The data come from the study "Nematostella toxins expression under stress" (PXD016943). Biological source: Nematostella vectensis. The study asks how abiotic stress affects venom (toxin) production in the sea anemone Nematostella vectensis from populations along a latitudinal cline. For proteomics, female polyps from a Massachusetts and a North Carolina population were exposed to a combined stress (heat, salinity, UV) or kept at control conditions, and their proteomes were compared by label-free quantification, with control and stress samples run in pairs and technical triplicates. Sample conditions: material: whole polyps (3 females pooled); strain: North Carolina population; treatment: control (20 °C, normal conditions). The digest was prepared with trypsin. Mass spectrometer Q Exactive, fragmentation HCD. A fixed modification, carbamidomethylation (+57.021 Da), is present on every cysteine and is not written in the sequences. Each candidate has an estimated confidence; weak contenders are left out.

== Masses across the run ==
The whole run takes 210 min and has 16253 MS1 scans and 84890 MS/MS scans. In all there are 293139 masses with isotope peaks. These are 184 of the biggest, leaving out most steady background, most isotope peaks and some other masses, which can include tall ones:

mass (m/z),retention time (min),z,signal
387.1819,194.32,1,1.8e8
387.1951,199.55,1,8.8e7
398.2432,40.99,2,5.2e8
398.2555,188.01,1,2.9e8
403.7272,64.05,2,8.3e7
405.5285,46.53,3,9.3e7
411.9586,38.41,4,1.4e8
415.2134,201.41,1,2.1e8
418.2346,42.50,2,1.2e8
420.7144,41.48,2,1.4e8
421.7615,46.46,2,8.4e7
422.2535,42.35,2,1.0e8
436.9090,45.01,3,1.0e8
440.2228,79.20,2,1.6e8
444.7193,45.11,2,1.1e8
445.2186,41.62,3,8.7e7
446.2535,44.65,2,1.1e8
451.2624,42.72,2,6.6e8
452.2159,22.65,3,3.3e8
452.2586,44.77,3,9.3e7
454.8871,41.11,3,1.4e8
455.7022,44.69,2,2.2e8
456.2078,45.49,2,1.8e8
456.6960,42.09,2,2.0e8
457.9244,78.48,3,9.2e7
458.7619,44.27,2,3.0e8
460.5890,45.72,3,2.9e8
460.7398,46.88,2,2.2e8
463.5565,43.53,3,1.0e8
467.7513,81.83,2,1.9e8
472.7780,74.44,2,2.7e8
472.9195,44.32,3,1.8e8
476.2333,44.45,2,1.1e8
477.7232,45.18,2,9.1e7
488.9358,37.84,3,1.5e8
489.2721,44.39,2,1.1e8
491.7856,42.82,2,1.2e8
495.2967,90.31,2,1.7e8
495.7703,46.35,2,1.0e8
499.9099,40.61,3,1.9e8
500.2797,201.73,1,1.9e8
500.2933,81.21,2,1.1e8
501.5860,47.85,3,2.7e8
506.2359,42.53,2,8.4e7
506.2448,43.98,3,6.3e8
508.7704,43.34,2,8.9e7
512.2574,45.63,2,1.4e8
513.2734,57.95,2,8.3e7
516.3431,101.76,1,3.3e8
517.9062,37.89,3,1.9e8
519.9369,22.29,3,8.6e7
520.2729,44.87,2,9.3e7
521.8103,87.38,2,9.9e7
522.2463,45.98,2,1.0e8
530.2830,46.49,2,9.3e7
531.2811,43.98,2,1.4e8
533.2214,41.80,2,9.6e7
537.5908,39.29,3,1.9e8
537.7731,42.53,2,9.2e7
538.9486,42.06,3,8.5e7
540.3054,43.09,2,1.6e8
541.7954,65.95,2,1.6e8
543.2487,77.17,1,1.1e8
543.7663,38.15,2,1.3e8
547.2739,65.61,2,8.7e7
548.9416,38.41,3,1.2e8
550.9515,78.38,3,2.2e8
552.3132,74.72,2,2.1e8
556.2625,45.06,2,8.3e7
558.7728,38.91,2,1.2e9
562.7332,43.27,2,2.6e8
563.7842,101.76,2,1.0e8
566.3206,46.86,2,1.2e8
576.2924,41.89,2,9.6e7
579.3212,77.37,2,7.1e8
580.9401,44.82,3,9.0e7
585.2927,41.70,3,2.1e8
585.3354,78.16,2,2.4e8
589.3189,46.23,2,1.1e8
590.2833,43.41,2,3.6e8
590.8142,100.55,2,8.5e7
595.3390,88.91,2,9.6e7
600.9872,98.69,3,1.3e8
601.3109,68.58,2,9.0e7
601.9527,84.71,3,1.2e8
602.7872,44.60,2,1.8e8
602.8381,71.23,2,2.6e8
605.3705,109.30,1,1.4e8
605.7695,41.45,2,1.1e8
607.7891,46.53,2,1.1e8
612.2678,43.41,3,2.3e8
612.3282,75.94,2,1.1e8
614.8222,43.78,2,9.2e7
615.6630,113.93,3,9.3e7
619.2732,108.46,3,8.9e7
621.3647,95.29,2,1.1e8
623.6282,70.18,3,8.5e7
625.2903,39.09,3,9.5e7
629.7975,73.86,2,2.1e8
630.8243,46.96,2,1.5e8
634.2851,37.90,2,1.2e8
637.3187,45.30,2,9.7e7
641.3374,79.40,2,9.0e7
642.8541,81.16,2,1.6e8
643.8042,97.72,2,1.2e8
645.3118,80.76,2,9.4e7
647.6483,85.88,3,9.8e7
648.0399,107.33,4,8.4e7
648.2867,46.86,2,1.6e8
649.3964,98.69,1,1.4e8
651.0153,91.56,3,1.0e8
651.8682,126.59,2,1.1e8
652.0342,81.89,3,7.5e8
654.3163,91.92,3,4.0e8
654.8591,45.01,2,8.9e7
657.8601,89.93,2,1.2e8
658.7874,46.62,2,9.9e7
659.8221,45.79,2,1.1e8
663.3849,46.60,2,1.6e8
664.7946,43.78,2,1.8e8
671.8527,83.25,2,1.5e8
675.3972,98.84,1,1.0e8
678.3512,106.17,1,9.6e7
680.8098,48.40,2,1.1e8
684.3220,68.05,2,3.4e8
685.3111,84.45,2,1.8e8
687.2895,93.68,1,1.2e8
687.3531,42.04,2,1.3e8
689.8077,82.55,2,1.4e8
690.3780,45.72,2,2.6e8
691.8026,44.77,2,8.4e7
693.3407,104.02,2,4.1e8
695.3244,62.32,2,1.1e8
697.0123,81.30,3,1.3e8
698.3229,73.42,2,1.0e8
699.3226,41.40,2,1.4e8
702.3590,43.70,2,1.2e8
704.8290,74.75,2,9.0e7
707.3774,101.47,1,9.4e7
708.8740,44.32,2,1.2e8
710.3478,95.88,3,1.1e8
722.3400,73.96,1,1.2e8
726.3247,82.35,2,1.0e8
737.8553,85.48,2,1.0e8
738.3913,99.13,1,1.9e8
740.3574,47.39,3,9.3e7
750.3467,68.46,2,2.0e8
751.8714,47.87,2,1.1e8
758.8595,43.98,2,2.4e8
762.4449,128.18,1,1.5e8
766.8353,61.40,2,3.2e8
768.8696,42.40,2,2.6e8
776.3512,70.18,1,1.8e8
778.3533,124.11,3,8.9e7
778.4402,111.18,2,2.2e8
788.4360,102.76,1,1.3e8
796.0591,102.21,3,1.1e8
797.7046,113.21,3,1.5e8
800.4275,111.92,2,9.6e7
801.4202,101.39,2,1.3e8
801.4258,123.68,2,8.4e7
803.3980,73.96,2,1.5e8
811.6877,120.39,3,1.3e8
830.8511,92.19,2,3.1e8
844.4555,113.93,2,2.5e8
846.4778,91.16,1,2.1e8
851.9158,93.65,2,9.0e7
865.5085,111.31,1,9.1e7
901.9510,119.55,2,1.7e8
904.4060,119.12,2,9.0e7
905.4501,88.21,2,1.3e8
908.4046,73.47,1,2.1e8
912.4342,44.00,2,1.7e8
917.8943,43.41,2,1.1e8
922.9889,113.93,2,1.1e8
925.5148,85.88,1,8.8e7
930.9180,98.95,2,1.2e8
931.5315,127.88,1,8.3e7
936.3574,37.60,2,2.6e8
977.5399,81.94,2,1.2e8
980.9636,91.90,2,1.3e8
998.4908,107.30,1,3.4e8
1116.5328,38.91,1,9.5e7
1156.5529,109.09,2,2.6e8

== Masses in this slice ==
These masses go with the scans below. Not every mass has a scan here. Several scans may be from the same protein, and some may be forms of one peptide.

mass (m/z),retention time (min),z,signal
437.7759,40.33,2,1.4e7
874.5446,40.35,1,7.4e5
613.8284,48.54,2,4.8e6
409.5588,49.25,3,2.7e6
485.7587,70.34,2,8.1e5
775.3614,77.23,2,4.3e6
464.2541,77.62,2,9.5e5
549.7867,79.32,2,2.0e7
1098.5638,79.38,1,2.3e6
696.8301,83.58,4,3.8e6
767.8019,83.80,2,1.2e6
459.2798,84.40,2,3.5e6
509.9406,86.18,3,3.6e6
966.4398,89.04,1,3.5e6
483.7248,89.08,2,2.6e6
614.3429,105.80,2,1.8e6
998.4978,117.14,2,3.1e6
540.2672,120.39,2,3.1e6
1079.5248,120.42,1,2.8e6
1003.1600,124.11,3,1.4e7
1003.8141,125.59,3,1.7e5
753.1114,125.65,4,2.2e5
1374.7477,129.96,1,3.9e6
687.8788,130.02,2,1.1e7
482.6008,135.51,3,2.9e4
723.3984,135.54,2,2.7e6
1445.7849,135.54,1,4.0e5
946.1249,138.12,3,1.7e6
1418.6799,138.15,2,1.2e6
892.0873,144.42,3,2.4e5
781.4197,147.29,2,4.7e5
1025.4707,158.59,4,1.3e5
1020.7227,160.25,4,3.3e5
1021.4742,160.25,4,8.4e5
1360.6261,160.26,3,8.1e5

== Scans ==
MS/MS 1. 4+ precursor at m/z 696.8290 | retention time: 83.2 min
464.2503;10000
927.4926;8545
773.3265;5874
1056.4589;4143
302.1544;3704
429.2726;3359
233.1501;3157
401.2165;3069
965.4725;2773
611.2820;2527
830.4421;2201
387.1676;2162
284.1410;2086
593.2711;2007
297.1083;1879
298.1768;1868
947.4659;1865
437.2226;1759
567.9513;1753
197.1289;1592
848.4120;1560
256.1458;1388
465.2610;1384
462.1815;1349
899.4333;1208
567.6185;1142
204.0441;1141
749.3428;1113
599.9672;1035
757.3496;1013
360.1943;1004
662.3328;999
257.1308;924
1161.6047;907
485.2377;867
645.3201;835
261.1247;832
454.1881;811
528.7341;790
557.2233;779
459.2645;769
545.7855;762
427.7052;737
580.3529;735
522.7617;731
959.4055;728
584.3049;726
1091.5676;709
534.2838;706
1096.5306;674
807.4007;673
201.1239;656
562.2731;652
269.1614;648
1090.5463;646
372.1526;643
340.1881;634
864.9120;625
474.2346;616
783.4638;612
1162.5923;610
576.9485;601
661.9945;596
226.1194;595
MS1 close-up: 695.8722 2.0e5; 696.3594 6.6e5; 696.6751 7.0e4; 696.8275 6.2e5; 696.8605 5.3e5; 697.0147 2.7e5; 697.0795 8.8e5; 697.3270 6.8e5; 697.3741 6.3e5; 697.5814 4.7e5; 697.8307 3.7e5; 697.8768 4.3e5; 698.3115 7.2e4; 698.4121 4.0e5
Annotated peaks: none
Best hit: not identified

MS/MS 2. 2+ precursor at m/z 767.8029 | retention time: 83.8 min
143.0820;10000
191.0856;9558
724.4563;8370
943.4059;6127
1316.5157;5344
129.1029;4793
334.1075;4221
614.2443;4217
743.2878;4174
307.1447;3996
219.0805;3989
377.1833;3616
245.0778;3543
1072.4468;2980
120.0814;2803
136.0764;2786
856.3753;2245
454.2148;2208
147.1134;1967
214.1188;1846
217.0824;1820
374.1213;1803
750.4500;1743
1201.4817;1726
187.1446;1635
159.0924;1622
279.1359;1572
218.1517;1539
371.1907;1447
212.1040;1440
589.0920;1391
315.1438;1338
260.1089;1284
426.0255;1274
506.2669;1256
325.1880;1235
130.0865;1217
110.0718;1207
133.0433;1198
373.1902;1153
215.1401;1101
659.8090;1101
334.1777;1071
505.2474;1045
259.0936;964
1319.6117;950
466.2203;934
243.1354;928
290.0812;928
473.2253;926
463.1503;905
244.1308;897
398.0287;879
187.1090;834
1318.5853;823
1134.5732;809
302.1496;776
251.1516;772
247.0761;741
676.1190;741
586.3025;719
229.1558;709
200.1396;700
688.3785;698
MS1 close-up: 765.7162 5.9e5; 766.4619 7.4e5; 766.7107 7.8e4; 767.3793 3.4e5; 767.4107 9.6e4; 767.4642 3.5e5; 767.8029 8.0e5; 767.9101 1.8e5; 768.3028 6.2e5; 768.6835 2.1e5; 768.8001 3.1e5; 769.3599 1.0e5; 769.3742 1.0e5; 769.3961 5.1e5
Annotated peaks: 147.1134: y(1) | 307.1447: y(2) | 454.2148: y(3) | 614.2443: y(4) | 743.2878: y(5) | 856.3753: y(6) | 943.4059: y(7) | 1072.4468: y(8) | 1201.4817: y(9) | 1316.5157: y(10) | 219.0805: b(2) | 334.1075: b(3) | 463.1503: b(4) | 129.1029: y(1)-H2O | 130.0865: y(1)-NH3 | 191.0856: a(2) | 215.1401: int(LE-CO) | 217.0824: int(ES) | 243.1354: int(LE) | 245.0778: int(DE) | 247.0761: int(MD) | 259.0936: int(EE) | 290.0812: int(EC) | 374.1213: int(DEE) | 120.0814: imm F | 133.0433: imm C(cam)
Best hit: SMDEESLECFCK (prob. 99%)

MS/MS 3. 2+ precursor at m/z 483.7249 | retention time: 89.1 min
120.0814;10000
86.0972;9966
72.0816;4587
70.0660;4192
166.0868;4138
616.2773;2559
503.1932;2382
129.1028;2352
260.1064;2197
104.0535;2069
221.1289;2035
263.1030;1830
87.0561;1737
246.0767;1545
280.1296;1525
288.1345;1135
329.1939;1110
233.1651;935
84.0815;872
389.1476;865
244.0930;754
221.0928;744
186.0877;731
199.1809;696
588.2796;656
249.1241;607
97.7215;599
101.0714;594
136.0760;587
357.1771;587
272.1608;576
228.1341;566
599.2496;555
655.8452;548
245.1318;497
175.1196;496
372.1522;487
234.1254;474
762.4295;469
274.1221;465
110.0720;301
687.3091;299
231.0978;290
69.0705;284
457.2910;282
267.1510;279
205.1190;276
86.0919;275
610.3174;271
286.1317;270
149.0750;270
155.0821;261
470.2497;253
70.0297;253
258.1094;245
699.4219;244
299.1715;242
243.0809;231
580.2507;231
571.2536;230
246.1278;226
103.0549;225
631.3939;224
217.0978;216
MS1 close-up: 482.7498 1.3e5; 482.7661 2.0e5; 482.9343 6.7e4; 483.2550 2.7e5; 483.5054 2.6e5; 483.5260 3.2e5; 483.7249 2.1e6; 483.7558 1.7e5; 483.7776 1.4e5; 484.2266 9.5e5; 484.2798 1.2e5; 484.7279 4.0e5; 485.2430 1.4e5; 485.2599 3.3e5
Annotated peaks: 166.0868: y(1) | 280.1296: y(2) | 260.1064: b(2) | 389.1476: b(3) | 503.1932: b(4) | 616.2773: b(5) | 687.3091: b(6) | 263.1030: y(2)-NH3 | 243.0809: b(2)-NH3 | 599.2496: b(5)-NH3 | 588.2796: a(5) | 186.0877: int(AN) | 228.1341: int(NI) | 244.0930: int(EN) | 258.1094: int(QE) | 299.1715: int(NIA) | 357.1771: int(ENI) | 372.1522: int(QEN) | 86.0972: imm L/I | 87.0561: imm N | 101.0714: imm Q | 104.0535: imm M | 120.0814: imm F
Best hit: MQENIANF (prob. 99%)

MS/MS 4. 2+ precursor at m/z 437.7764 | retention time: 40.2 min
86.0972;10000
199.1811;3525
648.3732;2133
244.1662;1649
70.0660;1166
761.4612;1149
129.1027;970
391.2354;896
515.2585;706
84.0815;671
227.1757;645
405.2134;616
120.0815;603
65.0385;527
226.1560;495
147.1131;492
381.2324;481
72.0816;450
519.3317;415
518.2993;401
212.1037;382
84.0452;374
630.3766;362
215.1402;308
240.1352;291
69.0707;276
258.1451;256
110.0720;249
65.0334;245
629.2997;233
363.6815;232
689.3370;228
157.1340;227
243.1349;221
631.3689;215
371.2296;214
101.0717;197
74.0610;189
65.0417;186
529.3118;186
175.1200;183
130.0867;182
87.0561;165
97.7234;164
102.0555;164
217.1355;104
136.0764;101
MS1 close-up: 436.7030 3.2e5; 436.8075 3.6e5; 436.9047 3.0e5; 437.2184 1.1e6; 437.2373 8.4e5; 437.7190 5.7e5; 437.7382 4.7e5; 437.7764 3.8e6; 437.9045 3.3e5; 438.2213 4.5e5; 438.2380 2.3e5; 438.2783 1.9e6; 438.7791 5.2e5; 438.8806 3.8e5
Annotated peaks: 147.1131: y(1) | 244.1662: y(2) | 391.2354: y(3) | 519.3317: y(4) | 648.3732: y(5) | 761.4612: y(6) | 381.2324: y(6) 2+ | 227.1757: b(2) | 129.1027: y(1)-H2O | 130.0867: y(1)-NH3 | 226.1560: y(2)-H2O | 199.1811: a(2) | 215.1402: int(IE-CO) | 240.1352: int(EK-H2O) | 243.1349: int(IE) | 258.1451: int(EK) | 371.2296: int(IEK) | 405.2134: int(EKF) | 518.2993: int(IEKF) | 70.0660: imm P | 84.0452: imm E-H2O | 84.0815: imm K-NH3 | 86.0972: imm L/I | 102.0555: imm E | 120.0815: imm F
Best hit: IIEKFPK (prob. 99%)

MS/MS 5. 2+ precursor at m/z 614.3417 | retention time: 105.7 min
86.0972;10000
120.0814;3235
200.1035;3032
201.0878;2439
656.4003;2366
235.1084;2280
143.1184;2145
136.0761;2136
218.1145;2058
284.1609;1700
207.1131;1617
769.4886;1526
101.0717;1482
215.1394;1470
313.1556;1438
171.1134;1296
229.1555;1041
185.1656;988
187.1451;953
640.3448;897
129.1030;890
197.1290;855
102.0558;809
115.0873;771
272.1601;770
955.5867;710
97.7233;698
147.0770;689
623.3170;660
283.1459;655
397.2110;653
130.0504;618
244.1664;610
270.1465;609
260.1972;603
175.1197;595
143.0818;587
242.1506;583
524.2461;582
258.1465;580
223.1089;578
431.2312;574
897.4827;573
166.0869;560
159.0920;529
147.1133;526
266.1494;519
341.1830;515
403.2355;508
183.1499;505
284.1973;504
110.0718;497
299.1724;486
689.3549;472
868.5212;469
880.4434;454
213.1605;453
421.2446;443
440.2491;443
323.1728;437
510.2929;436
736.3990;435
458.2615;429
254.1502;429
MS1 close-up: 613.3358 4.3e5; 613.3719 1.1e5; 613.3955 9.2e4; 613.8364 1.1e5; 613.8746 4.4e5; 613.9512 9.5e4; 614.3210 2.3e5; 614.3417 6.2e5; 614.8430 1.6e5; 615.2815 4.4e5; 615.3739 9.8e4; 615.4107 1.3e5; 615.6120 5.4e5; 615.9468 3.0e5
Annotated peaks: 218.1145: y(2) | 640.3448: b(6) | 897.4827: b(9) | 200.1035: y(2)-H2O | 201.0878: y(2)-NH3 | 524.2461: b(5)-NH3 | 623.3170: b(6)-NH3 | 736.3990: b(7)-NH3 | 880.4434: b(9)-NH3 | 101.0717: a(1) | 258.1465: int(ISG) | 299.1724: int(LGQ) | 86.0972: imm L/I
Best hit: QNLGQVISGIQA (prob. 75%)

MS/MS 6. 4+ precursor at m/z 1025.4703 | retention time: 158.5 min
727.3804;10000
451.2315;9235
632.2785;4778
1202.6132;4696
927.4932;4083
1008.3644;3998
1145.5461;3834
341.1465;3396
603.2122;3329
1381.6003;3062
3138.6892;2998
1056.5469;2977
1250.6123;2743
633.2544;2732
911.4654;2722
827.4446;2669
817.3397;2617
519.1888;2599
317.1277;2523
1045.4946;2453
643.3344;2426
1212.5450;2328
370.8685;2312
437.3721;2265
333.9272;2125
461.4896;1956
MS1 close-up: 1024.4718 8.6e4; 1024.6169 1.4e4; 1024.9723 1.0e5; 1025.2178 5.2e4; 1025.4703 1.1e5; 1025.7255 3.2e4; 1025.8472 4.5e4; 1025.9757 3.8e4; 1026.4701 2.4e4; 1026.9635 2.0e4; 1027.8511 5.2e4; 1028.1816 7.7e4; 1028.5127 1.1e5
Annotated peaks: 451.2315: y(3) | 727.3804: y(5) | 927.4932: y(7) | 1202.6132: y(9) | 519.1888: b(4) | 632.2785: b(5) | 817.3397: b(7) | 341.1465: b(3)-CH4SO
Best hit: M(ox)QENIANFLNACQEEPFNCNPQDLFQTVYLFER as its M+3 isotope (prob. 15%) or M(ox)QENIANFLN(deam)ACQEEPFNCNPQDLFQTVYLFER as its M+2 isotope (prob. 10%) or M(ox)QENIANFLNACQEEPFNCN(deam)PQDLFQTVYLFER as its M+2 isotope (prob. 10%) or M(ox)QENIANFLNACQEEPFN(deam)CNPQDLFQTVYLFER as its M+2 isotope (prob. 10%)
The 1 Da shift has two readings: isotope or deamidation.

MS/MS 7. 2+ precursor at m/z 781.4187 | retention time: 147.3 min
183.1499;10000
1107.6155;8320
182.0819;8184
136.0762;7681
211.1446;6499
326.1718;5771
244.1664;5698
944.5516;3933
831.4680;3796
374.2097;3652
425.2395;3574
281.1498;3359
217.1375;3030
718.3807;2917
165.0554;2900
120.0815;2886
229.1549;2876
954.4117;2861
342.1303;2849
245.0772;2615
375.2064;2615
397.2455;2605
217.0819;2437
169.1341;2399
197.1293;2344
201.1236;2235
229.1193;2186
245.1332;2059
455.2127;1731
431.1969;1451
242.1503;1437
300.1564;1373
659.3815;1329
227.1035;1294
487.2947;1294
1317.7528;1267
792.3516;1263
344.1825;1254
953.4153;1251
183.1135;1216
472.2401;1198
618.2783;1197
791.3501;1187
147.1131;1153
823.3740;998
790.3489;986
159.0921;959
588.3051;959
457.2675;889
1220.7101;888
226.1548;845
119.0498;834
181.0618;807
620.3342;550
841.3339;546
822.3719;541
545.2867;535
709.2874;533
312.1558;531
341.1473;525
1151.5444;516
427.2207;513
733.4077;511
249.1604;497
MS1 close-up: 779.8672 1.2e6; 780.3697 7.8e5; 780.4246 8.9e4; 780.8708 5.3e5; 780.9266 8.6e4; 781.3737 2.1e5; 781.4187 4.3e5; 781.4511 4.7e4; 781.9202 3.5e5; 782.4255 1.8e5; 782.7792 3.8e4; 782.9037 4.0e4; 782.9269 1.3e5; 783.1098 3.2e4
Annotated peaks: none
Best hit: no confident match

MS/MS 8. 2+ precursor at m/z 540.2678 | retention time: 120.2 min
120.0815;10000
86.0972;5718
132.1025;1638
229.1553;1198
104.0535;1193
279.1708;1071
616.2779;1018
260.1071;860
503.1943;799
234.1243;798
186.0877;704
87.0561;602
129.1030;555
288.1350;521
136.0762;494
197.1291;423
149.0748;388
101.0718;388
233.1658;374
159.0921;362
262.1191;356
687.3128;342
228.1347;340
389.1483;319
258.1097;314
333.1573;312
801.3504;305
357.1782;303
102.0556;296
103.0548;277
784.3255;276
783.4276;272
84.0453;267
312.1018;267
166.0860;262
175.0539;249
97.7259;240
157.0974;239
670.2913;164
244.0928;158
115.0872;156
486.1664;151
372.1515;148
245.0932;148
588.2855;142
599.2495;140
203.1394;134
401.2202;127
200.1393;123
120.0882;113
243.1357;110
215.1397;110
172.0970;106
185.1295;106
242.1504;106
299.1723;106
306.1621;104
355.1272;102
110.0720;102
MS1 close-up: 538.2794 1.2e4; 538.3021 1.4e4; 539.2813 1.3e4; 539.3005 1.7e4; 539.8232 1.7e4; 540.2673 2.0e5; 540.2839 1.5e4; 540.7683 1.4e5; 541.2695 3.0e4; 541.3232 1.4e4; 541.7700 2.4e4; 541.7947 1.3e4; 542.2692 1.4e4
Against scan 3, the neutral mass is about 113.09 Da heavier. Recurring here: scan 3's b(2), b(3), b(4), b(5) and b(6). Moved by the same mass: scan 3's y(1) to 279.1708 (y(2) here).
Annotated peaks: 132.1025: y(1) | 279.1708: y(2) | 260.1071: b(2) | 389.1483: b(3) | 503.1943: b(4) | 616.2779: b(5) | 687.3128: b(6) | 801.3504: b(7) | 486.1664: b(4)-NH3 | 599.2495: b(5)-NH3 | 670.2913: b(6)-NH3 | 784.3255: b(7)-NH3 | 588.2855: a(5) | 185.1295: int(IA) | 186.0877: int(AN) | 200.1393: int(NI-CO) | 228.1347: int(NI) | 234.1243: int(NF-CO) | 244.0928: int(EN) | 258.1097: int(QE) | 262.1191: int(NF) | 299.1723: int(NIA) | 333.1573: int(ANF) | 357.1782: int(ENI) | 372.1515: int(QEN) | 84.0453: imm E-H2O | 86.0972: imm L/I | 87.0561: imm N | 101.0718: imm Q | 102.0556: imm E | 104.0535: imm M | 120.0815: imm F
Best hit: MQENIANFL (prob. 99%)

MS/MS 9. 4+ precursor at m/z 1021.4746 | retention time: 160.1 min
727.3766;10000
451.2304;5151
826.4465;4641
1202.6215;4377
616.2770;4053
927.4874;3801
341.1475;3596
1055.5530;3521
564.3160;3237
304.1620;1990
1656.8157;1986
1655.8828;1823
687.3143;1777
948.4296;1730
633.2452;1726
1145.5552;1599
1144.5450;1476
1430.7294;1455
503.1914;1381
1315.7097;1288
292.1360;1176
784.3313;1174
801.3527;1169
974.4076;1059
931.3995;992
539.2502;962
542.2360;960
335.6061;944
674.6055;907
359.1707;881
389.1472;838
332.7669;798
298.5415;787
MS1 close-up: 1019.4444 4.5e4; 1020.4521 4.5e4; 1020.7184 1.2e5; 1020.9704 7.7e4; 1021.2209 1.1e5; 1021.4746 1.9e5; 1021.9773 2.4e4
Annotated peaks: 304.1620: y(2) | 451.2304: y(3) | 564.3160: y(4) | 727.3766: y(5) | 826.4465: y(6) | 927.4874: y(7) | 1055.5530: y(8) | 1202.6215: y(9) | 1315.7097: y(10) | 1430.7294: y(11) | 1144.5450: y(18) 2+ | 389.1472: b(3) | 503.1914: b(4) | 616.2770: b(5) | 687.3143: b(6) | 801.3527: b(7) | 948.4296: b(8) | 784.3313: b(7)-NH3 | 931.3995: b(8)-NH3 | 341.1475: int(PQD) | 359.1707: int(PFN) | 633.2452: int(PFNCN)
Best hit: MQENIANFLNACQEEPFNCNPQDLFQTVYLFER as its M+3 isotope (prob. 90%) or MQENIANFLN(deam)ACQEEPFNCNPQDLFQTVYLFER as its M+2 isotope (prob. 5%)
The 1 Da shift has two readings: isotope or deamidation.

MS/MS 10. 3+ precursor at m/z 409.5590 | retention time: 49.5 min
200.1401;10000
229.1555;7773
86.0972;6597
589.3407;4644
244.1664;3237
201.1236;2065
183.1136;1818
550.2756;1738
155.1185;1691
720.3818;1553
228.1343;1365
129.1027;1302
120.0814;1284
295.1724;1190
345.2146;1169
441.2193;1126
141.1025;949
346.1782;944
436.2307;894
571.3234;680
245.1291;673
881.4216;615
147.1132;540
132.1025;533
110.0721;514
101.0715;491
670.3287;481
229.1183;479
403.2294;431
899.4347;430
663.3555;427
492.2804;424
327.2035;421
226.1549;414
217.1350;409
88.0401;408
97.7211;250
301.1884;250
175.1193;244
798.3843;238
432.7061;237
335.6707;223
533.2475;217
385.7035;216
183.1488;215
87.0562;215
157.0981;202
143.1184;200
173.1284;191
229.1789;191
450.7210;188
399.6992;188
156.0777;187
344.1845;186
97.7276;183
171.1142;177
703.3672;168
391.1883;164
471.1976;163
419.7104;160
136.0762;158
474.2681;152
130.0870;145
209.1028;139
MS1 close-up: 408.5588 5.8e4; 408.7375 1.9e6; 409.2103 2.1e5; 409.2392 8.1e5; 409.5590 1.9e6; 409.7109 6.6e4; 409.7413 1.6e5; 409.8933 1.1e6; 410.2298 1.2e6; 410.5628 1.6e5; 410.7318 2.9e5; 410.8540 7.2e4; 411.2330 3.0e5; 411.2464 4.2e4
Annotated peaks: 132.1025: y(1) | 229.1555: y(2) | 200.1401: b(2) | 670.3287: b(6) | 335.6707: b(6) 2+ | 798.3843: b(7) | 399.6992: b(7) 2+ | 899.4347: b(8) | 183.1136: b(2)-NH3 | 391.1883: b(7)-NH3 2+ | 881.4216: b(8)-H2O | 441.2193: b(8)-H2O 2+ | 173.1284: int(TV-CO) | 201.1236: int(TV) | 209.1028: int(AH) | 471.1976: int(HAFD) | 86.0972: imm L/I | 88.0401: imm D | 101.0715: imm Q | 110.0721: imm H | 120.0814: imm F
Best hit: KAHAFDQTVPL (prob. 99%)

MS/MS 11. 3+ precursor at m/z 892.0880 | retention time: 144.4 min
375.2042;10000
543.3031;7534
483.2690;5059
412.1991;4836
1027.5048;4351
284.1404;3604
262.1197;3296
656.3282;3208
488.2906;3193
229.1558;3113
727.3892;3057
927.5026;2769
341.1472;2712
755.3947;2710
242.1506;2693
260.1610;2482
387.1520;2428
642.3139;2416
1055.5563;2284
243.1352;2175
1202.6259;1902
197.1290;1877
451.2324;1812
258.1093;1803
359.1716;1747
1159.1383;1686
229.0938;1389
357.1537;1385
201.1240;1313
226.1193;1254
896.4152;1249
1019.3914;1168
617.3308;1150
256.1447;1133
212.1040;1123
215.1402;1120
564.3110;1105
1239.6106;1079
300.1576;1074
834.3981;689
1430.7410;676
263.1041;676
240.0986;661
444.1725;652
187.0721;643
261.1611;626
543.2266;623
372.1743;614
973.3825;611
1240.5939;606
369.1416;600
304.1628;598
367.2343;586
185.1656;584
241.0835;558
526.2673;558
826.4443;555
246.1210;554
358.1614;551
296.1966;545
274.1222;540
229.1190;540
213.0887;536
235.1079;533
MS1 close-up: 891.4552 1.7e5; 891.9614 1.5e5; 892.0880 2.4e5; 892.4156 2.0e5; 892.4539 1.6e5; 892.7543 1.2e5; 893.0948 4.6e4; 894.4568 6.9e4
Annotated peaks: 304.1628: y(2) | 451.2324: y(3) | 226.1193: y(3) 2+ | 564.3110: y(4) | 826.4443: y(6) | 927.5026: y(7) | 1055.5563: y(8) | 1202.6259: y(9) | 1430.7410: y(11) | 258.1093: b(2) | 387.1520: b(3) | 1019.3914: b(8) | 240.0986: b(2)-H2O | 241.0835: b(2)-NH3 | 369.1416: b(3)-H2O | 341.1472: int(PQD) | 359.1716: int(PFN)
Best hit: QEEPFNCNPQDLFQTVYLFER (prob. 99%)

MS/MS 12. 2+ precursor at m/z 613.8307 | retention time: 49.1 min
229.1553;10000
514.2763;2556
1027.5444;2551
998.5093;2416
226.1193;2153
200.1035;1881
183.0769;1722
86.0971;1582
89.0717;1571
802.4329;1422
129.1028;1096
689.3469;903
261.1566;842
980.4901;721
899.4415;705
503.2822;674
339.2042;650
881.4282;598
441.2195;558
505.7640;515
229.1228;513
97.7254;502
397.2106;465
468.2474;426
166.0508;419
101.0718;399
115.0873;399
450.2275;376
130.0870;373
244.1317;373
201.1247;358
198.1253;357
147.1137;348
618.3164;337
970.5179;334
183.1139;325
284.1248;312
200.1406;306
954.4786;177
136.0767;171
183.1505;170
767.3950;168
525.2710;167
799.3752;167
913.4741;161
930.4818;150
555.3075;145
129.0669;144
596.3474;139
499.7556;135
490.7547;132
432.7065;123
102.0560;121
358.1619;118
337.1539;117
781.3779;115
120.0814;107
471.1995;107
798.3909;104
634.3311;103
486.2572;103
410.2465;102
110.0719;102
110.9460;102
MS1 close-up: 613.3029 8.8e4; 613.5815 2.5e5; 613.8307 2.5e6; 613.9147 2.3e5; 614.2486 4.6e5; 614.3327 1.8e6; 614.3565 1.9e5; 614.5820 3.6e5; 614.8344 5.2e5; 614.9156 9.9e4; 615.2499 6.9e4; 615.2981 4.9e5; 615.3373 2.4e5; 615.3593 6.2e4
Same neutral mass as scan 10, at another charge and at about the same time. Shared peaks include scan 10's b(2), b(7), b(8) and y(2).
Annotated peaks: 229.1553: y(2) | 200.1406: b(2) | 555.3075: b(5) | 798.3909: b(7) | 899.4415: b(8) | 450.2275: b(8) 2+ | 998.5093: b(9) | 499.7556: b(9) 2+ | 183.1139: b(2)-NH3 | 881.4282: b(8)-H2O | 441.2195: b(8)-H2O 2+ | 980.4901: b(9)-H2O | 490.7547: b(9)-H2O 2+ | 970.5179: a(9) | 201.1247: int(TV) | 471.1995: int(HAFD) | 86.0971: imm L/I | 101.0718: imm Q | 110.0719: imm H | 120.0814: imm F
Best hit: KAHAFDQTVPL (prob. 90%)

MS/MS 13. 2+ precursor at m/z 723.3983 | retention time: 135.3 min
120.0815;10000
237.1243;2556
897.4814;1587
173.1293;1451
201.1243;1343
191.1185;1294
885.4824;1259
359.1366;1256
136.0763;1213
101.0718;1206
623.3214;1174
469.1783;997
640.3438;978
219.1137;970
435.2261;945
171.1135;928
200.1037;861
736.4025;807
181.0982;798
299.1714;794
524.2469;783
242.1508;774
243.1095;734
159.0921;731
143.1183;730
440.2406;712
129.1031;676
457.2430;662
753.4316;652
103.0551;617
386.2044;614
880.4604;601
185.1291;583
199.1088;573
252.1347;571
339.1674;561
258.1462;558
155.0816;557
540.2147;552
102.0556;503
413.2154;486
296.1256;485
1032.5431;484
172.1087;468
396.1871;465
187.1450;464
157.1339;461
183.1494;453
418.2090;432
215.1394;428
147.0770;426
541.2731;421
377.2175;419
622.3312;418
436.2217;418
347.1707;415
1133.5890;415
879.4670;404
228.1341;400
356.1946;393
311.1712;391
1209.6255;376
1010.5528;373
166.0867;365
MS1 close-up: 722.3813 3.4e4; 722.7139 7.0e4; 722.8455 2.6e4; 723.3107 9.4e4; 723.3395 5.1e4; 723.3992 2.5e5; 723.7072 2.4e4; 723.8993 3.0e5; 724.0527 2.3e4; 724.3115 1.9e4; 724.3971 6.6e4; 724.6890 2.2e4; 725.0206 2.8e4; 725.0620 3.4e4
Annotated peaks: 237.1243: y(2) | 436.2217: y(4) | 243.1095: b(2) | 356.1946: b(3) | 413.2154: b(4) | 541.2731: b(5) | 640.3438: b(6) | 753.4316: b(7) | 897.4814: b(9) | 219.1137: y(2)-H2O | 418.2090: y(4)-H2O | 339.1674: b(3)-NH3 | 396.1871: b(4)-NH3 | 524.2469: b(5)-NH3 | 622.3312: b(6)-H2O | 623.3214: b(6)-NH3 | 736.4025: b(7)-NH3 | 879.4670: b(9)-H2O | 880.4604: b(9)-NH3 | 101.0718: a(1) | 143.1183: int(LG-CO) | 171.1135: int(LG) | 172.1087: int(QA-CO) | 173.1293: int(IS-CO) | 200.1037: int(QA) | 201.1243: int(IS) | 228.1341: int(NL) | 242.1508: int(IQ) | 258.1462: int(ISG) | 299.1714: int(LGQ) | 347.1707: int(QAF) | 386.2044: int(SGIQ) | 120.0815: imm F
Best hit: QNLGQVISGIQAFA (prob. 99%)

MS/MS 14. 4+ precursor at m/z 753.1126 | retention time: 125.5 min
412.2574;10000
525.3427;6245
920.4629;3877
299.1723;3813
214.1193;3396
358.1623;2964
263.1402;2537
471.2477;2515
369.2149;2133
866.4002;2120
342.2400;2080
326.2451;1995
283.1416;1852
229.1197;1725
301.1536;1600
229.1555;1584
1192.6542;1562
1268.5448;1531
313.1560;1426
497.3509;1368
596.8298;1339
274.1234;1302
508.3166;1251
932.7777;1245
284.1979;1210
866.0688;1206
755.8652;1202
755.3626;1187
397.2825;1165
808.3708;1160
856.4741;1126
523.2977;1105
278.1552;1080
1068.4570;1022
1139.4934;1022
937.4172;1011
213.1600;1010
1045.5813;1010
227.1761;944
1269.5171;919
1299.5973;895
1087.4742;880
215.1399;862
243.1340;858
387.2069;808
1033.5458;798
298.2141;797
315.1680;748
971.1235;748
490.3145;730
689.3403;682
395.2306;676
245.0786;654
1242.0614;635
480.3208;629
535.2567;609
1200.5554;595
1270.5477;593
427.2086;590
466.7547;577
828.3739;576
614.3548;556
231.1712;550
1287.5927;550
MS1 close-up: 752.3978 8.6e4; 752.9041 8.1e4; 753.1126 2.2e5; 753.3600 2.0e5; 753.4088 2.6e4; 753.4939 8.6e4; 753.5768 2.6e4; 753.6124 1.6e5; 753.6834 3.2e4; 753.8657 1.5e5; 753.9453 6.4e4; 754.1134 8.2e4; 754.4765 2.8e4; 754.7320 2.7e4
Annotated peaks: 278.1552: y(2) | 535.2567: y(4) | 808.3708: y(6) | 937.4172: y(7) | 1068.4570: y(8) | 1139.4934: y(9) | 1268.5448: y(10) | 755.3626: y(12) 2+ | 1242.0614: y(20) 2+ | 828.3739: y(20) 3+ | 866.0688: y(21) 3+ | 932.7777: y(23) 3+ | 214.1193: b(2) | 301.1536: b(3) | 283.1416: b(3)-H2O | 315.1680: int(NSI) | 358.1623: int(IDE) | 471.2477: int(IIDE) | 755.8652: y(12) 2+ isotope | 866.4002: y(21) 3+ isotope
Best hit: VNSIIDEYHNISDLKEAMECIQEMK (prob. 99%)

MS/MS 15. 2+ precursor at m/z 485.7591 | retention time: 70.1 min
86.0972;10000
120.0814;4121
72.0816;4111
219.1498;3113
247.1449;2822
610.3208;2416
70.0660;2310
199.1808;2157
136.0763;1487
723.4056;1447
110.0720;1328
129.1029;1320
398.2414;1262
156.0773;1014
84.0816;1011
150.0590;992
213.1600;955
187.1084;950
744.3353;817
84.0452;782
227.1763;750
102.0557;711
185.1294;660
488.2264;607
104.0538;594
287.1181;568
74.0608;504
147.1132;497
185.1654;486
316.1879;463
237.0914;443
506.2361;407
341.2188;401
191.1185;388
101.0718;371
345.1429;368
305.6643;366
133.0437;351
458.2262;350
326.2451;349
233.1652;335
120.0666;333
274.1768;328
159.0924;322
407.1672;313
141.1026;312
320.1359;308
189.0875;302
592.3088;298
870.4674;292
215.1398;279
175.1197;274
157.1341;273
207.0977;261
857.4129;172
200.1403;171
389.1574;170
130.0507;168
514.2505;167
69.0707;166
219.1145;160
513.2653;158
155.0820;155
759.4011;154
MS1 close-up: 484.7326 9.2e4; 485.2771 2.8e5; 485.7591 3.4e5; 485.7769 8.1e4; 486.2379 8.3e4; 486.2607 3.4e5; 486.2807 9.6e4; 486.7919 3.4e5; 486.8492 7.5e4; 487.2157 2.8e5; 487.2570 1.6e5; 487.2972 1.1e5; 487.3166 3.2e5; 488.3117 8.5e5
Annotated peaks: 156.0773: y(1) | 287.1181: y(2) | 514.2505: y(4) | 744.3353: y(6) | 857.4129: y(7) | 227.1763: b(2) | 199.1808: a(2) | 345.1429: int(TEN) | 458.2262: int(LTEN) | 74.0608: imm T | 84.0452: imm E-H2O | 86.0972: imm L/I | 102.0557: imm E | 104.0538: imm M | 110.0720: imm H
Best hit: ILTENIMH (prob. 55%)

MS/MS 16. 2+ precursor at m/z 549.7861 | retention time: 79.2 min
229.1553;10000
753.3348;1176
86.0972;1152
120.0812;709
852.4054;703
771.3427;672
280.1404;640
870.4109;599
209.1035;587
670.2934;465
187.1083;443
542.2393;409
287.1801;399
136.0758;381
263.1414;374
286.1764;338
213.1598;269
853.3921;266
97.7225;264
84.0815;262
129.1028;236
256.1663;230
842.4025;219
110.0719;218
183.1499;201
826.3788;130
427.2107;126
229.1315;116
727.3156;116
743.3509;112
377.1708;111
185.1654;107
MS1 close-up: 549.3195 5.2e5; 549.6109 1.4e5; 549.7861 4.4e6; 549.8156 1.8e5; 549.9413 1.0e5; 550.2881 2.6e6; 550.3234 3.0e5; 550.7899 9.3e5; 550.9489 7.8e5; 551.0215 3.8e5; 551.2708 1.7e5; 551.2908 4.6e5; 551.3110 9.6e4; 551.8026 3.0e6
Against scan 12, the neutral mass is about 128.09 Da lighter. The peaks in common include scan 12's y(2). Moved by the same mass: that scan's b(5) to 427.2107 (b(4) here), b(7) to 670.2934 (b(6) here), b(8) to 771.3427 (b(7) here), b(9) to 870.4109 (b(8) here).
Annotated peaks: 229.1553: y(2) | 209.1035: b(2) | 280.1404: b(3) | 427.2107: b(4) | 542.2393: b(5) | 670.2934: b(6) | 771.3427: b(7) | 870.4109: b(8) | 753.3348: b(7)-H2O | 377.1708: b(7)-H2O 2+ | 852.4054: b(8)-H2O | 853.3921: b(8)-NH3 | 743.3509: a(7) | 86.0972: imm L/I | 110.0719: imm H | 120.0812: imm F
Best hit: AHAFDQTVPL (prob. 99%)

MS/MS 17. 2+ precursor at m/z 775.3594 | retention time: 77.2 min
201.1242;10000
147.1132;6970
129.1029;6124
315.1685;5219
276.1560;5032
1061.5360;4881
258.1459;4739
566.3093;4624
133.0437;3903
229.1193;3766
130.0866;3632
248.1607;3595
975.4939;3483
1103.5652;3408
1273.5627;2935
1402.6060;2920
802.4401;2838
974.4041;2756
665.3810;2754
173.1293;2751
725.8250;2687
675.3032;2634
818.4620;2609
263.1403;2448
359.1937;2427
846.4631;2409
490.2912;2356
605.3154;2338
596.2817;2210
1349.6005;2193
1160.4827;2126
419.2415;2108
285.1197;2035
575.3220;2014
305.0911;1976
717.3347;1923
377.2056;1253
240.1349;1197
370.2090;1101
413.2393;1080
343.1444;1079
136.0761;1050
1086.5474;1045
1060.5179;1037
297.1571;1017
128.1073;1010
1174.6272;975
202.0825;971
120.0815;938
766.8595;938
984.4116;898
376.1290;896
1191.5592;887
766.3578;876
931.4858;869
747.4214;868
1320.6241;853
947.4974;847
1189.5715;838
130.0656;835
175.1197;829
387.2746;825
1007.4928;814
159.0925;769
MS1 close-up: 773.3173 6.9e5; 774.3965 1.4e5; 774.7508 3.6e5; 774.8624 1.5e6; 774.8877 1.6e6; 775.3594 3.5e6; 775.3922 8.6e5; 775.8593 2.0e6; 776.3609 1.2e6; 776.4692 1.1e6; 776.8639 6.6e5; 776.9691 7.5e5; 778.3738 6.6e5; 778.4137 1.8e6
Annotated peaks: 147.1132: y(1) | 276.1560: y(2) | 575.3220: y(4) | 1191.5592: y(9) | 596.2817: y(9) 2+ | 229.1193: b(2) | 974.4041: b(8) | 1160.4827: b(9) | 1273.5627: b(10) | 1402.6060: b(11) | 129.1029: y(1)-H2O | 130.0866: y(1)-NH3 | 258.1459: y(2)-H2O | 201.1242: a(2) | 766.3578: precursor-NH3 2+ | 133.0437: imm C(cam) | 159.0925: imm W | 766.8595: precursor-NH3 2+ isotope
Best hit: DLEGQCRDWLEK as its M+1 isotope (prob. 90%)

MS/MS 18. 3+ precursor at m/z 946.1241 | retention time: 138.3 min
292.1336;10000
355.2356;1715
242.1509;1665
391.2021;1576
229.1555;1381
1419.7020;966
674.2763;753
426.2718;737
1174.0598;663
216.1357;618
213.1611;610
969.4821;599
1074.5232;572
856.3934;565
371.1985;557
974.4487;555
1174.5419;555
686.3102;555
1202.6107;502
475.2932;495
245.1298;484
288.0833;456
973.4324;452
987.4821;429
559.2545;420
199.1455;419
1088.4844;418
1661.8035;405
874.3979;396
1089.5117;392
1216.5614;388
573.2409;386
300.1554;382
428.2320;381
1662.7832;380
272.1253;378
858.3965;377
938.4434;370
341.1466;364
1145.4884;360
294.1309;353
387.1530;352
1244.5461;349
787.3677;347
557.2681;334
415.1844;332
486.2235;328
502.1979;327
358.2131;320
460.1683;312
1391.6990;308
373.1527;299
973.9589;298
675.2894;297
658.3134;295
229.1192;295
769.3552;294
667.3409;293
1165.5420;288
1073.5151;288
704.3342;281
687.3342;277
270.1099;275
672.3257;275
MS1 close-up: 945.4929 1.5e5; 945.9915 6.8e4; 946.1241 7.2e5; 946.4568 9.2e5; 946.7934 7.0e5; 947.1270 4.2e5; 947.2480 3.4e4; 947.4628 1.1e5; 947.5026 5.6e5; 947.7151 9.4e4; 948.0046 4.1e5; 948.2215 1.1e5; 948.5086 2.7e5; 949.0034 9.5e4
Annotated peaks: 292.1336: y(2) | 391.2021: y(3) | 428.2320: b(4) | 557.2681: b(5) | 686.3102: b(6) | 787.3677: b(7) | 874.3979: b(8) | 987.4821: b(9) | 1074.5232: b(10) | 1202.6107: b(11) | 938.4434: b(18) 2+ | 973.9589: b(19) 2+ | 1174.0598: b(23) 2+ | 769.3552: b(7)-H2O | 856.3934: b(8)-H2O | 969.4821: b(9)-H2O | 1165.5420: b(23)-NH3 2+ | 199.1455: int(VV) | 213.1611: int(VL) | 216.1357: int(SK) | 229.1192: int(LD) | 270.1099: int(PGD) | 272.1253: int(DGV) | 288.0833: int(DDG) | 300.1554: int(DAL) | 341.1466: int(PGDA) | 373.1527: int(WGE) | 387.1530: int(DDGV) | 415.1844: int(DALD) | 426.2718: int(LSKP) | 502.1979: int(WGEE) | 559.2545: int(PGDAFA)
Best hit: IAWGEETSLSKPGDAFADALDDGVVLC (prob. 98%)

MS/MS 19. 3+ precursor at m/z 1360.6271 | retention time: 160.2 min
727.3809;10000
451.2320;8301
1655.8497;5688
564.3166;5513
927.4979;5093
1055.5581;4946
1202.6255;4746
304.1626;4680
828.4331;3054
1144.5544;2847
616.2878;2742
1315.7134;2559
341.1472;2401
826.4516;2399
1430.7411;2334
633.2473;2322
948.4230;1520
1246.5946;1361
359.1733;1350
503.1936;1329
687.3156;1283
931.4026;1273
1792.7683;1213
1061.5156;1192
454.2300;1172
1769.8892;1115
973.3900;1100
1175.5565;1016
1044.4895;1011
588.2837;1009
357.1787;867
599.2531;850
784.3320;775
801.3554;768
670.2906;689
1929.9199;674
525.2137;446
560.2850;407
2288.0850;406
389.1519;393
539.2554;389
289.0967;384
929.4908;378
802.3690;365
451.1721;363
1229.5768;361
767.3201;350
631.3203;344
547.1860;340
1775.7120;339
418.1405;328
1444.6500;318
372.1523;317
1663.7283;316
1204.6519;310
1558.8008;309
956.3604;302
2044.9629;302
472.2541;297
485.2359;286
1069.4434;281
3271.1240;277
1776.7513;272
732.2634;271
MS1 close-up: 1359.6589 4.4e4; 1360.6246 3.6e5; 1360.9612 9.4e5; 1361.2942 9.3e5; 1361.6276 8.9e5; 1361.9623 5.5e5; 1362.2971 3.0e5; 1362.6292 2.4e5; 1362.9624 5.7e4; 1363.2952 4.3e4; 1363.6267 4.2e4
Relative to scan 11, the neutral mass is about 1405.62 Da heavier. Shared peaks include scan 11's y(2), y(3), y(4), y(6), y(7), y(8), y(9) and y(11). Shifted by that mass: that scan's b(2) to 1663.7283 (b(14) here), b(3) to 1792.7683 (b(15) here).
Annotated peaks: 304.1626: y(2) | 451.2320: y(3) | 564.3166: y(4) | 727.3809: y(5) | 826.4516: y(6) | 927.4979: y(7) | 1055.5581: y(8) | 1202.6255: y(9) | 1315.7134: y(10) | 1430.7411: y(11) | 1558.8008: y(12) | 1655.8497: y(13) | 828.4331: y(13) 2+ | 1769.8892: y(14) | 1929.9199: y(15) | 2288.0850: y(18) | 1144.5544: y(18) 2+ | 389.1519: b(3) | 503.1936: b(4) | 687.3156: b(6) | 801.3554: b(7) | 948.4230: b(8) | 1061.5156: b(9) | 1175.5565: b(10) | 1246.5946: b(11) | 1663.7283: b(14) | 1792.7683: b(15) | 1444.6500: y(23)-NH3 2+ | 599.2531: b(5)-NH3 | 670.2906: b(6)-NH3 | 784.3320: b(7)-NH3 | 931.4026: b(8)-NH3 | 1044.4895: b(9)-NH3 | 1229.5768: b(11)-NH3 | 289.0967: int(CQ) | 341.1472: int(PQD) | 357.1787: int(ENI) | 359.1733: int(PFN) | 372.1523: int(QEN) | 418.1405: int(CQE) | 454.2300: int(PQDL) | 485.2359: int(QENI) | 547.1860: int(CQEE) | 633.2473: int(PFNCN)
Best hit: MQENIANFLNACQEEPFNCNPQDLFQTVYLFER (prob. 99%)

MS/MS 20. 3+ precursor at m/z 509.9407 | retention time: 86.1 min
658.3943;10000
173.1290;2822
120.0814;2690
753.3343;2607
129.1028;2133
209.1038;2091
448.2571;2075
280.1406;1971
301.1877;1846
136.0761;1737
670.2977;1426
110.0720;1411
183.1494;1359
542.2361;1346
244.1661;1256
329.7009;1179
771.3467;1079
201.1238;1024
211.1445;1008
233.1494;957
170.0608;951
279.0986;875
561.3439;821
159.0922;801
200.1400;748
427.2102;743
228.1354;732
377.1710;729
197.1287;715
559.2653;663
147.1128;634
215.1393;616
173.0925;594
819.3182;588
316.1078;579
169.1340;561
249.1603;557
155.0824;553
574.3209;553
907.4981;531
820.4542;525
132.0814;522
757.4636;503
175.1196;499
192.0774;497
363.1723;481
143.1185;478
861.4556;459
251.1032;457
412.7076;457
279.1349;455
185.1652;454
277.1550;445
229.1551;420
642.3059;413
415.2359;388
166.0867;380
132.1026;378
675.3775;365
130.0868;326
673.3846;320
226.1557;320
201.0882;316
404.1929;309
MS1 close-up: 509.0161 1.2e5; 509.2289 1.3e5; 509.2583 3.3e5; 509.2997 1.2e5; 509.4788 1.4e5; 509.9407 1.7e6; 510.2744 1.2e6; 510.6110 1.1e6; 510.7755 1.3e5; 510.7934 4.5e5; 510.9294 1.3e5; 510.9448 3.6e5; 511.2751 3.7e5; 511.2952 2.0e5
Against scan 16, the neutral mass is about 429.24 Da heavier. Recurring here: that scan's b(2), b(3), b(4), b(5), b(6) and b(7). Shifted by that mass: that scan's y(2) to 658.3943 (y(6) here).
Annotated peaks: 147.1128: y(1) | 244.1661: y(2) | 301.1877: y(3) | 448.2571: y(4) | 561.3439: y(5) | 658.3943: y(6) | 329.7009: y(6) 2+ | 757.4636: y(7) | 209.1038: b(2) | 280.1406: b(3) | 427.2102: b(4) | 542.2361: b(5) | 670.2977: b(6) | 771.3467: b(7) | 129.1028: y(1)-H2O | 130.0868: y(1)-NH3 | 226.1557: y(2)-H2O | 753.3343: b(7)-H2O | 377.1710: b(7)-H2O 2+ | 642.3059: a(6) | 155.0824: int(GP) | 169.1340: int(VP-CO) | 173.1290: int(TV-CO) | 183.1494: int(PL-CO) | 197.1287: int(VP) | 201.1238: int(TV) | 211.1445: int(PL) | 415.2359: int(PLFG) | 110.0720: imm H | 120.0814: imm F
Best hit: AHAFDQTVPLFGPK (prob. 99%)

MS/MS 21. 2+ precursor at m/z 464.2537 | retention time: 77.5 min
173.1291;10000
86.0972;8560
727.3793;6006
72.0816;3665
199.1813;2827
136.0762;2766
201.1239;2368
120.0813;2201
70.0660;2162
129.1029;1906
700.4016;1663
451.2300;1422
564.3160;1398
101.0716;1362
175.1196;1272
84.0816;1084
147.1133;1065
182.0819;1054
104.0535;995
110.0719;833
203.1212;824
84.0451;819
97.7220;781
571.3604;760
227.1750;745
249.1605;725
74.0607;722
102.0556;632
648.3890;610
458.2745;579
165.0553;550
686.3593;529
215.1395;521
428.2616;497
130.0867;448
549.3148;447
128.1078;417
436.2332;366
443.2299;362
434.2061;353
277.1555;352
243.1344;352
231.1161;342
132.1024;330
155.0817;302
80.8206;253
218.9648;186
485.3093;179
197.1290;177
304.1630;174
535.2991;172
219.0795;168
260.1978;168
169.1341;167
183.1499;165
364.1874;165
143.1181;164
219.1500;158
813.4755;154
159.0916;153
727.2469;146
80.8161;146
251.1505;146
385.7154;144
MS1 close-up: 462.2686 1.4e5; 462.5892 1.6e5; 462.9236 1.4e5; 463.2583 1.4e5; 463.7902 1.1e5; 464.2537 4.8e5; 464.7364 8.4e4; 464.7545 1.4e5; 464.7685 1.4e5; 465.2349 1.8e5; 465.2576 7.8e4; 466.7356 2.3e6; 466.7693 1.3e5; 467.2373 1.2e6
Compared with scan 11, the neutral mass is about 1746.75 Da lighter. Recurring here: that scan's y(2), y(3) and y(4).
Annotated peaks: 175.1196: y(1) | 304.1630: y(2) | 451.2300: y(3) | 564.3160: y(4) | 727.3793: y(5) | 201.1239: b(2) | 364.1874: b(3) | 434.2061: y(3)-NH3 | 74.0607: a(1) | 173.1291: a(2) | 249.1605: int(YL-CO) | 277.1555: int(YL) | 72.0816: imm V | 84.0451: imm E-H2O | 86.0972: imm L/I | 102.0556: imm E | 120.0813: imm F | 136.0762: imm Y
Best hit: TVYLFER (prob. 95%)

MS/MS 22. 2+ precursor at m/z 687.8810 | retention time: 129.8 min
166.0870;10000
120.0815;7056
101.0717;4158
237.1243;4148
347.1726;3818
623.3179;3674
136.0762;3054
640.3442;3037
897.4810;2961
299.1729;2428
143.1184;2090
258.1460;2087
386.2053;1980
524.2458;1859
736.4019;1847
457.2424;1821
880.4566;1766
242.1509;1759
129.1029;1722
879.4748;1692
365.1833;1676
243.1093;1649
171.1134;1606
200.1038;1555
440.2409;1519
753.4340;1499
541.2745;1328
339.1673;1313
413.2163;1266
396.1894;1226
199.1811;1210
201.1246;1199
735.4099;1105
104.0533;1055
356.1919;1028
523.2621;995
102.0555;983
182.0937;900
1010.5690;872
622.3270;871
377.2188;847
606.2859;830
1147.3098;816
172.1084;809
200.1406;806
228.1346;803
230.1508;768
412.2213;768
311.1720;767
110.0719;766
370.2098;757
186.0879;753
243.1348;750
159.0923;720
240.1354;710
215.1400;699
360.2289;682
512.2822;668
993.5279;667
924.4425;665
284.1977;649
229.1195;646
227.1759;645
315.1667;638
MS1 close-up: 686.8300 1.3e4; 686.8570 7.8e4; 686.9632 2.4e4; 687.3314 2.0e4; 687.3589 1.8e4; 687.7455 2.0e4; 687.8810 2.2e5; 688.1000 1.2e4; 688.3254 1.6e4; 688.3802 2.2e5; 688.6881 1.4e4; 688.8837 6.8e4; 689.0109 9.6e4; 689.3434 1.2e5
Compared with scan 13, this peptide measures about 71.03 Da lighter. Shared peaks include that scan's b(2), b(3), b(4), b(5), b(6), b(7) and b(9). Shifted by that mass: that scan's y(2) to 166.0870 (y(1) here), y(4) to 365.1833 (y(3) here).
Annotated peaks: 166.0870: y(1) | 237.1243: y(2) | 365.1833: y(3) | 622.3270: y(6) | 735.4099: y(7) | 243.1093: b(2) | 356.1919: b(3) | 413.2163: b(4) | 541.2745: b(5) | 640.3442: b(6) | 753.4340: b(7) | 897.4810: b(9) | 1010.5690: b(10) | 347.1726: y(3)-H2O | 339.1673: b(3)-NH3 | 396.1894: b(4)-NH3 | 523.2621: b(5)-H2O | 524.2458: b(5)-NH3 | 623.3179: b(6)-NH3 | 736.4019: b(7)-NH3 | 879.4748: b(9)-H2O | 880.4566: b(9)-NH3 | 101.0717: a(1) | 143.1184: int(LG-CO) | 171.1134: int(LG) | 172.1084: int(QA-CO) | 186.0879: int(GQ) | 200.1038: int(QA) | 200.1406: int(NL-CO) | 201.1246: int(IS) | 228.1346: int(NL) | 240.1354: int(ISG-H2O) | 242.1509: int(IQ) | 258.1460: int(ISG) | 299.1729: int(LGQ) | 370.2098: int(GIQA) | 386.2053: int(SGIQ) | 120.0815: imm F
Best hit: QNLGQVISGIQAF (prob. 99%)

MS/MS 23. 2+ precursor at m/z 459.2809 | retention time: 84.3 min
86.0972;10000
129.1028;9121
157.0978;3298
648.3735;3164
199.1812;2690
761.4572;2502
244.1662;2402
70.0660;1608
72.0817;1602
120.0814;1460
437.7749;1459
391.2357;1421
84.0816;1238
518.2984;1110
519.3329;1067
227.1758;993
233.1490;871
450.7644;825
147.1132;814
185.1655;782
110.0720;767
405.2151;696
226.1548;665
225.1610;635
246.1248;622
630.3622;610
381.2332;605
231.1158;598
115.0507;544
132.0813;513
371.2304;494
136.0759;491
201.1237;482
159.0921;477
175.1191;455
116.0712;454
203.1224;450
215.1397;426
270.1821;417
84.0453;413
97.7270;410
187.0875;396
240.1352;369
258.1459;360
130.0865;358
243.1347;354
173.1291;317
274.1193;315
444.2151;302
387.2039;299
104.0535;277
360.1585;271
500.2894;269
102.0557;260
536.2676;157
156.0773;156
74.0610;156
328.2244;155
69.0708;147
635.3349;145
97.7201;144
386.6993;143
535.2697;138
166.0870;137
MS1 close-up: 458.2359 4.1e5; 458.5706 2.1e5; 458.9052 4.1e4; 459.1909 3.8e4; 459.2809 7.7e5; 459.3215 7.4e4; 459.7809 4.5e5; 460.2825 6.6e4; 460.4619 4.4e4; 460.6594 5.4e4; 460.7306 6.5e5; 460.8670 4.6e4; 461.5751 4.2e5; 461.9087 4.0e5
Against scan 4, the neutral mass is about 43.01 Da heavier. The peaks in common include scan 4's y(1), y(2), y(3), y(4), y(5), y(6) and y(6) 2+. Moved by the same mass: that scan's b(2) to 270.1821.
Annotated peaks: 147.1132: y(1) | 244.1662: y(2) | 391.2357: y(3) | 519.3329: y(4) | 648.3735: y(5) | 761.4572: y(6) | 381.2332: y(6) 2+ | 157.0978: b(1) | 270.1821: b(2) | 130.0865: y(1)-NH3 | 226.1548: y(2)-H2O | 630.3622: y(5)-H2O | 129.1028: a(1) | 371.2304: a(3) | 450.7644: precursor-NH3 2+ | 215.1397: int(IE-CO) | 240.1352: int(EK-H2O) | 243.1347: int(IE) | 258.1459: int(EK) | 387.2039: int(EKF-H2O) | 405.2151: int(EKF) | 518.2984: int(IEKF) | 70.0660: imm P | 84.0453: imm E-H2O | 84.0816: imm K-NH3 | 86.0972: imm L/I | 102.0557: imm E | 120.0814: imm F
Best hit: (carb)-IIEKFPK (prob. 85%)

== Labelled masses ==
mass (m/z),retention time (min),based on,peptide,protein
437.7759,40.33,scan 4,IIEKFPK,Uncharacterized protein (A7RPE6)
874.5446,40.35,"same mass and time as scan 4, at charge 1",IIEKFPK,Uncharacterized protein (A7RPE6)
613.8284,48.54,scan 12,KAHAFDQTVPL,Uncharacterized protein (A7RPE6)
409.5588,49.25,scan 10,KAHAFDQTVPL,Uncharacterized protein (A7RPE6)
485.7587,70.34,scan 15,ILTENIMH (uncertain),"Eukaryotic translation initiation factor 4 gamma 2 (A7ST03), if the peptide is right"
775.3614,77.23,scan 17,DLEGQCRDWLEK as its M+1 isotope,Uncharacterized protein (A7RPE6)
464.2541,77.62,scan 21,TVYLFER,Uncharacterized protein (A7RPE6)
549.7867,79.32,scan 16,AHAFDQTVPL,Uncharacterized protein (A7RPE6)
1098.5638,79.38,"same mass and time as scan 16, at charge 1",AHAFDQTVPL,Uncharacterized protein (A7RPE6)
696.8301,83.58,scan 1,unassigned,-
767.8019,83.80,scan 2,SMDEESLECFCK,Eukaryotic translation initiation factor 4 gamma 2 (A7ST03)
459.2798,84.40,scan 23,(carb)-IIEKFPK,Uncharacterized protein (A7RPE6)
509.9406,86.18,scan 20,AHAFDQTVPLFGPK,Uncharacterized protein (A7RPE6)
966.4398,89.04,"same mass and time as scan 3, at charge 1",MQENIANF,Uncharacterized protein (A7RPE6)
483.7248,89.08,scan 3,MQENIANF,Uncharacterized protein (A7RPE6)
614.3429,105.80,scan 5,QNLGQVISGIQA (uncertain),"Uncharacterized protein (A7RPE6), if the peptide is right"
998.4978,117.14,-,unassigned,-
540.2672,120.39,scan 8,MQENIANFL,Uncharacterized protein (A7RPE6)
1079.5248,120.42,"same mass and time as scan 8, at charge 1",MQENIANFL,Uncharacterized protein (A7RPE6)
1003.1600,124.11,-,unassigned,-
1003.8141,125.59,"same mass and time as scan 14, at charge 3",VNSIIDEYHNISDLKEAMECIQEMK,Eukaryotic translation initiation factor 4 gamma 2 (A7ST03)
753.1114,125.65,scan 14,VNSIIDEYHNISDLKEAMECIQEMK,Eukaryotic translation initiation factor 4 gamma 2 (A7ST03)
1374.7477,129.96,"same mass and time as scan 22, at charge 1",QNLGQVISGIQAF,Uncharacterized protein (A7RPE6)
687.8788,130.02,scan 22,QNLGQVISGIQAF,Uncharacterized protein (A7RPE6)
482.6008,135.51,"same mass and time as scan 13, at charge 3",QNLGQVISGIQAFA,Uncharacterized protein (A7RPE6)
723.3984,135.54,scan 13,QNLGQVISGIQAFA,Uncharacterized protein (A7RPE6)
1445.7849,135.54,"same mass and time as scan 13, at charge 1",QNLGQVISGIQAFA,Uncharacterized protein (A7RPE6)
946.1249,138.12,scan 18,IAWGEETSLSKPGDAFADALDDGVVLC,Uncharacterized protein (A7RPE6)
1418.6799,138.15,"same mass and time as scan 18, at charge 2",IAWGEETSLSKPGDAFADALDDGVVLC,Uncharacterized protein (A7RPE6)
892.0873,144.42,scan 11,QEEPFNCNPQDLFQTVYLFER,Uncharacterized protein (A7RPE6)
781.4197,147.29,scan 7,unassigned,-
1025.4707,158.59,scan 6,M(ox)QENIANFLNACQEEPFNCNPQDLFQTVYLFER as its M+3 isotope (only a guess),"Uncharacterized protein (A7RPE6), if the peptide is right"
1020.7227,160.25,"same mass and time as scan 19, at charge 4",MQENIANFLNACQEEPFNCNPQDLFQTVYLFER,Uncharacterized protein (A7RPE6)
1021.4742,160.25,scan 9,MQENIANFLNACQEEPFNCNPQDLFQTVYLFER as its M+3 isotope,Uncharacterized protein (A7RPE6)
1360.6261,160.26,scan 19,MQENIANFLNACQEEPFNCNPQDLFQTVYLFER,Uncharacterized protein (A7RPE6)

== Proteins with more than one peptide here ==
- Scans 2 and 14: 2 peptides of Eukaryotic translation initiation factor 4 gamma 2 (NEMVEDRAFT_v1g130495, A7ST03). These scans cover residues 166-177 and 466-490 of its 821 residues. Scan 15 may belong here too.
- Scans 3, 4, 8, 9, 10, 11, 12, 13, 16, 17, 18, 19, 20, 21, 22 and 23: 13 peptides of Uncharacterized protein (NEMVEDRAFT_v1g200105, A7RPE6). These scans cover residues 29-47, 53-79, 779-785, 1181-1227 and 1229-1243 of its 1263 residues. Scans 5 and 6 may belong here too.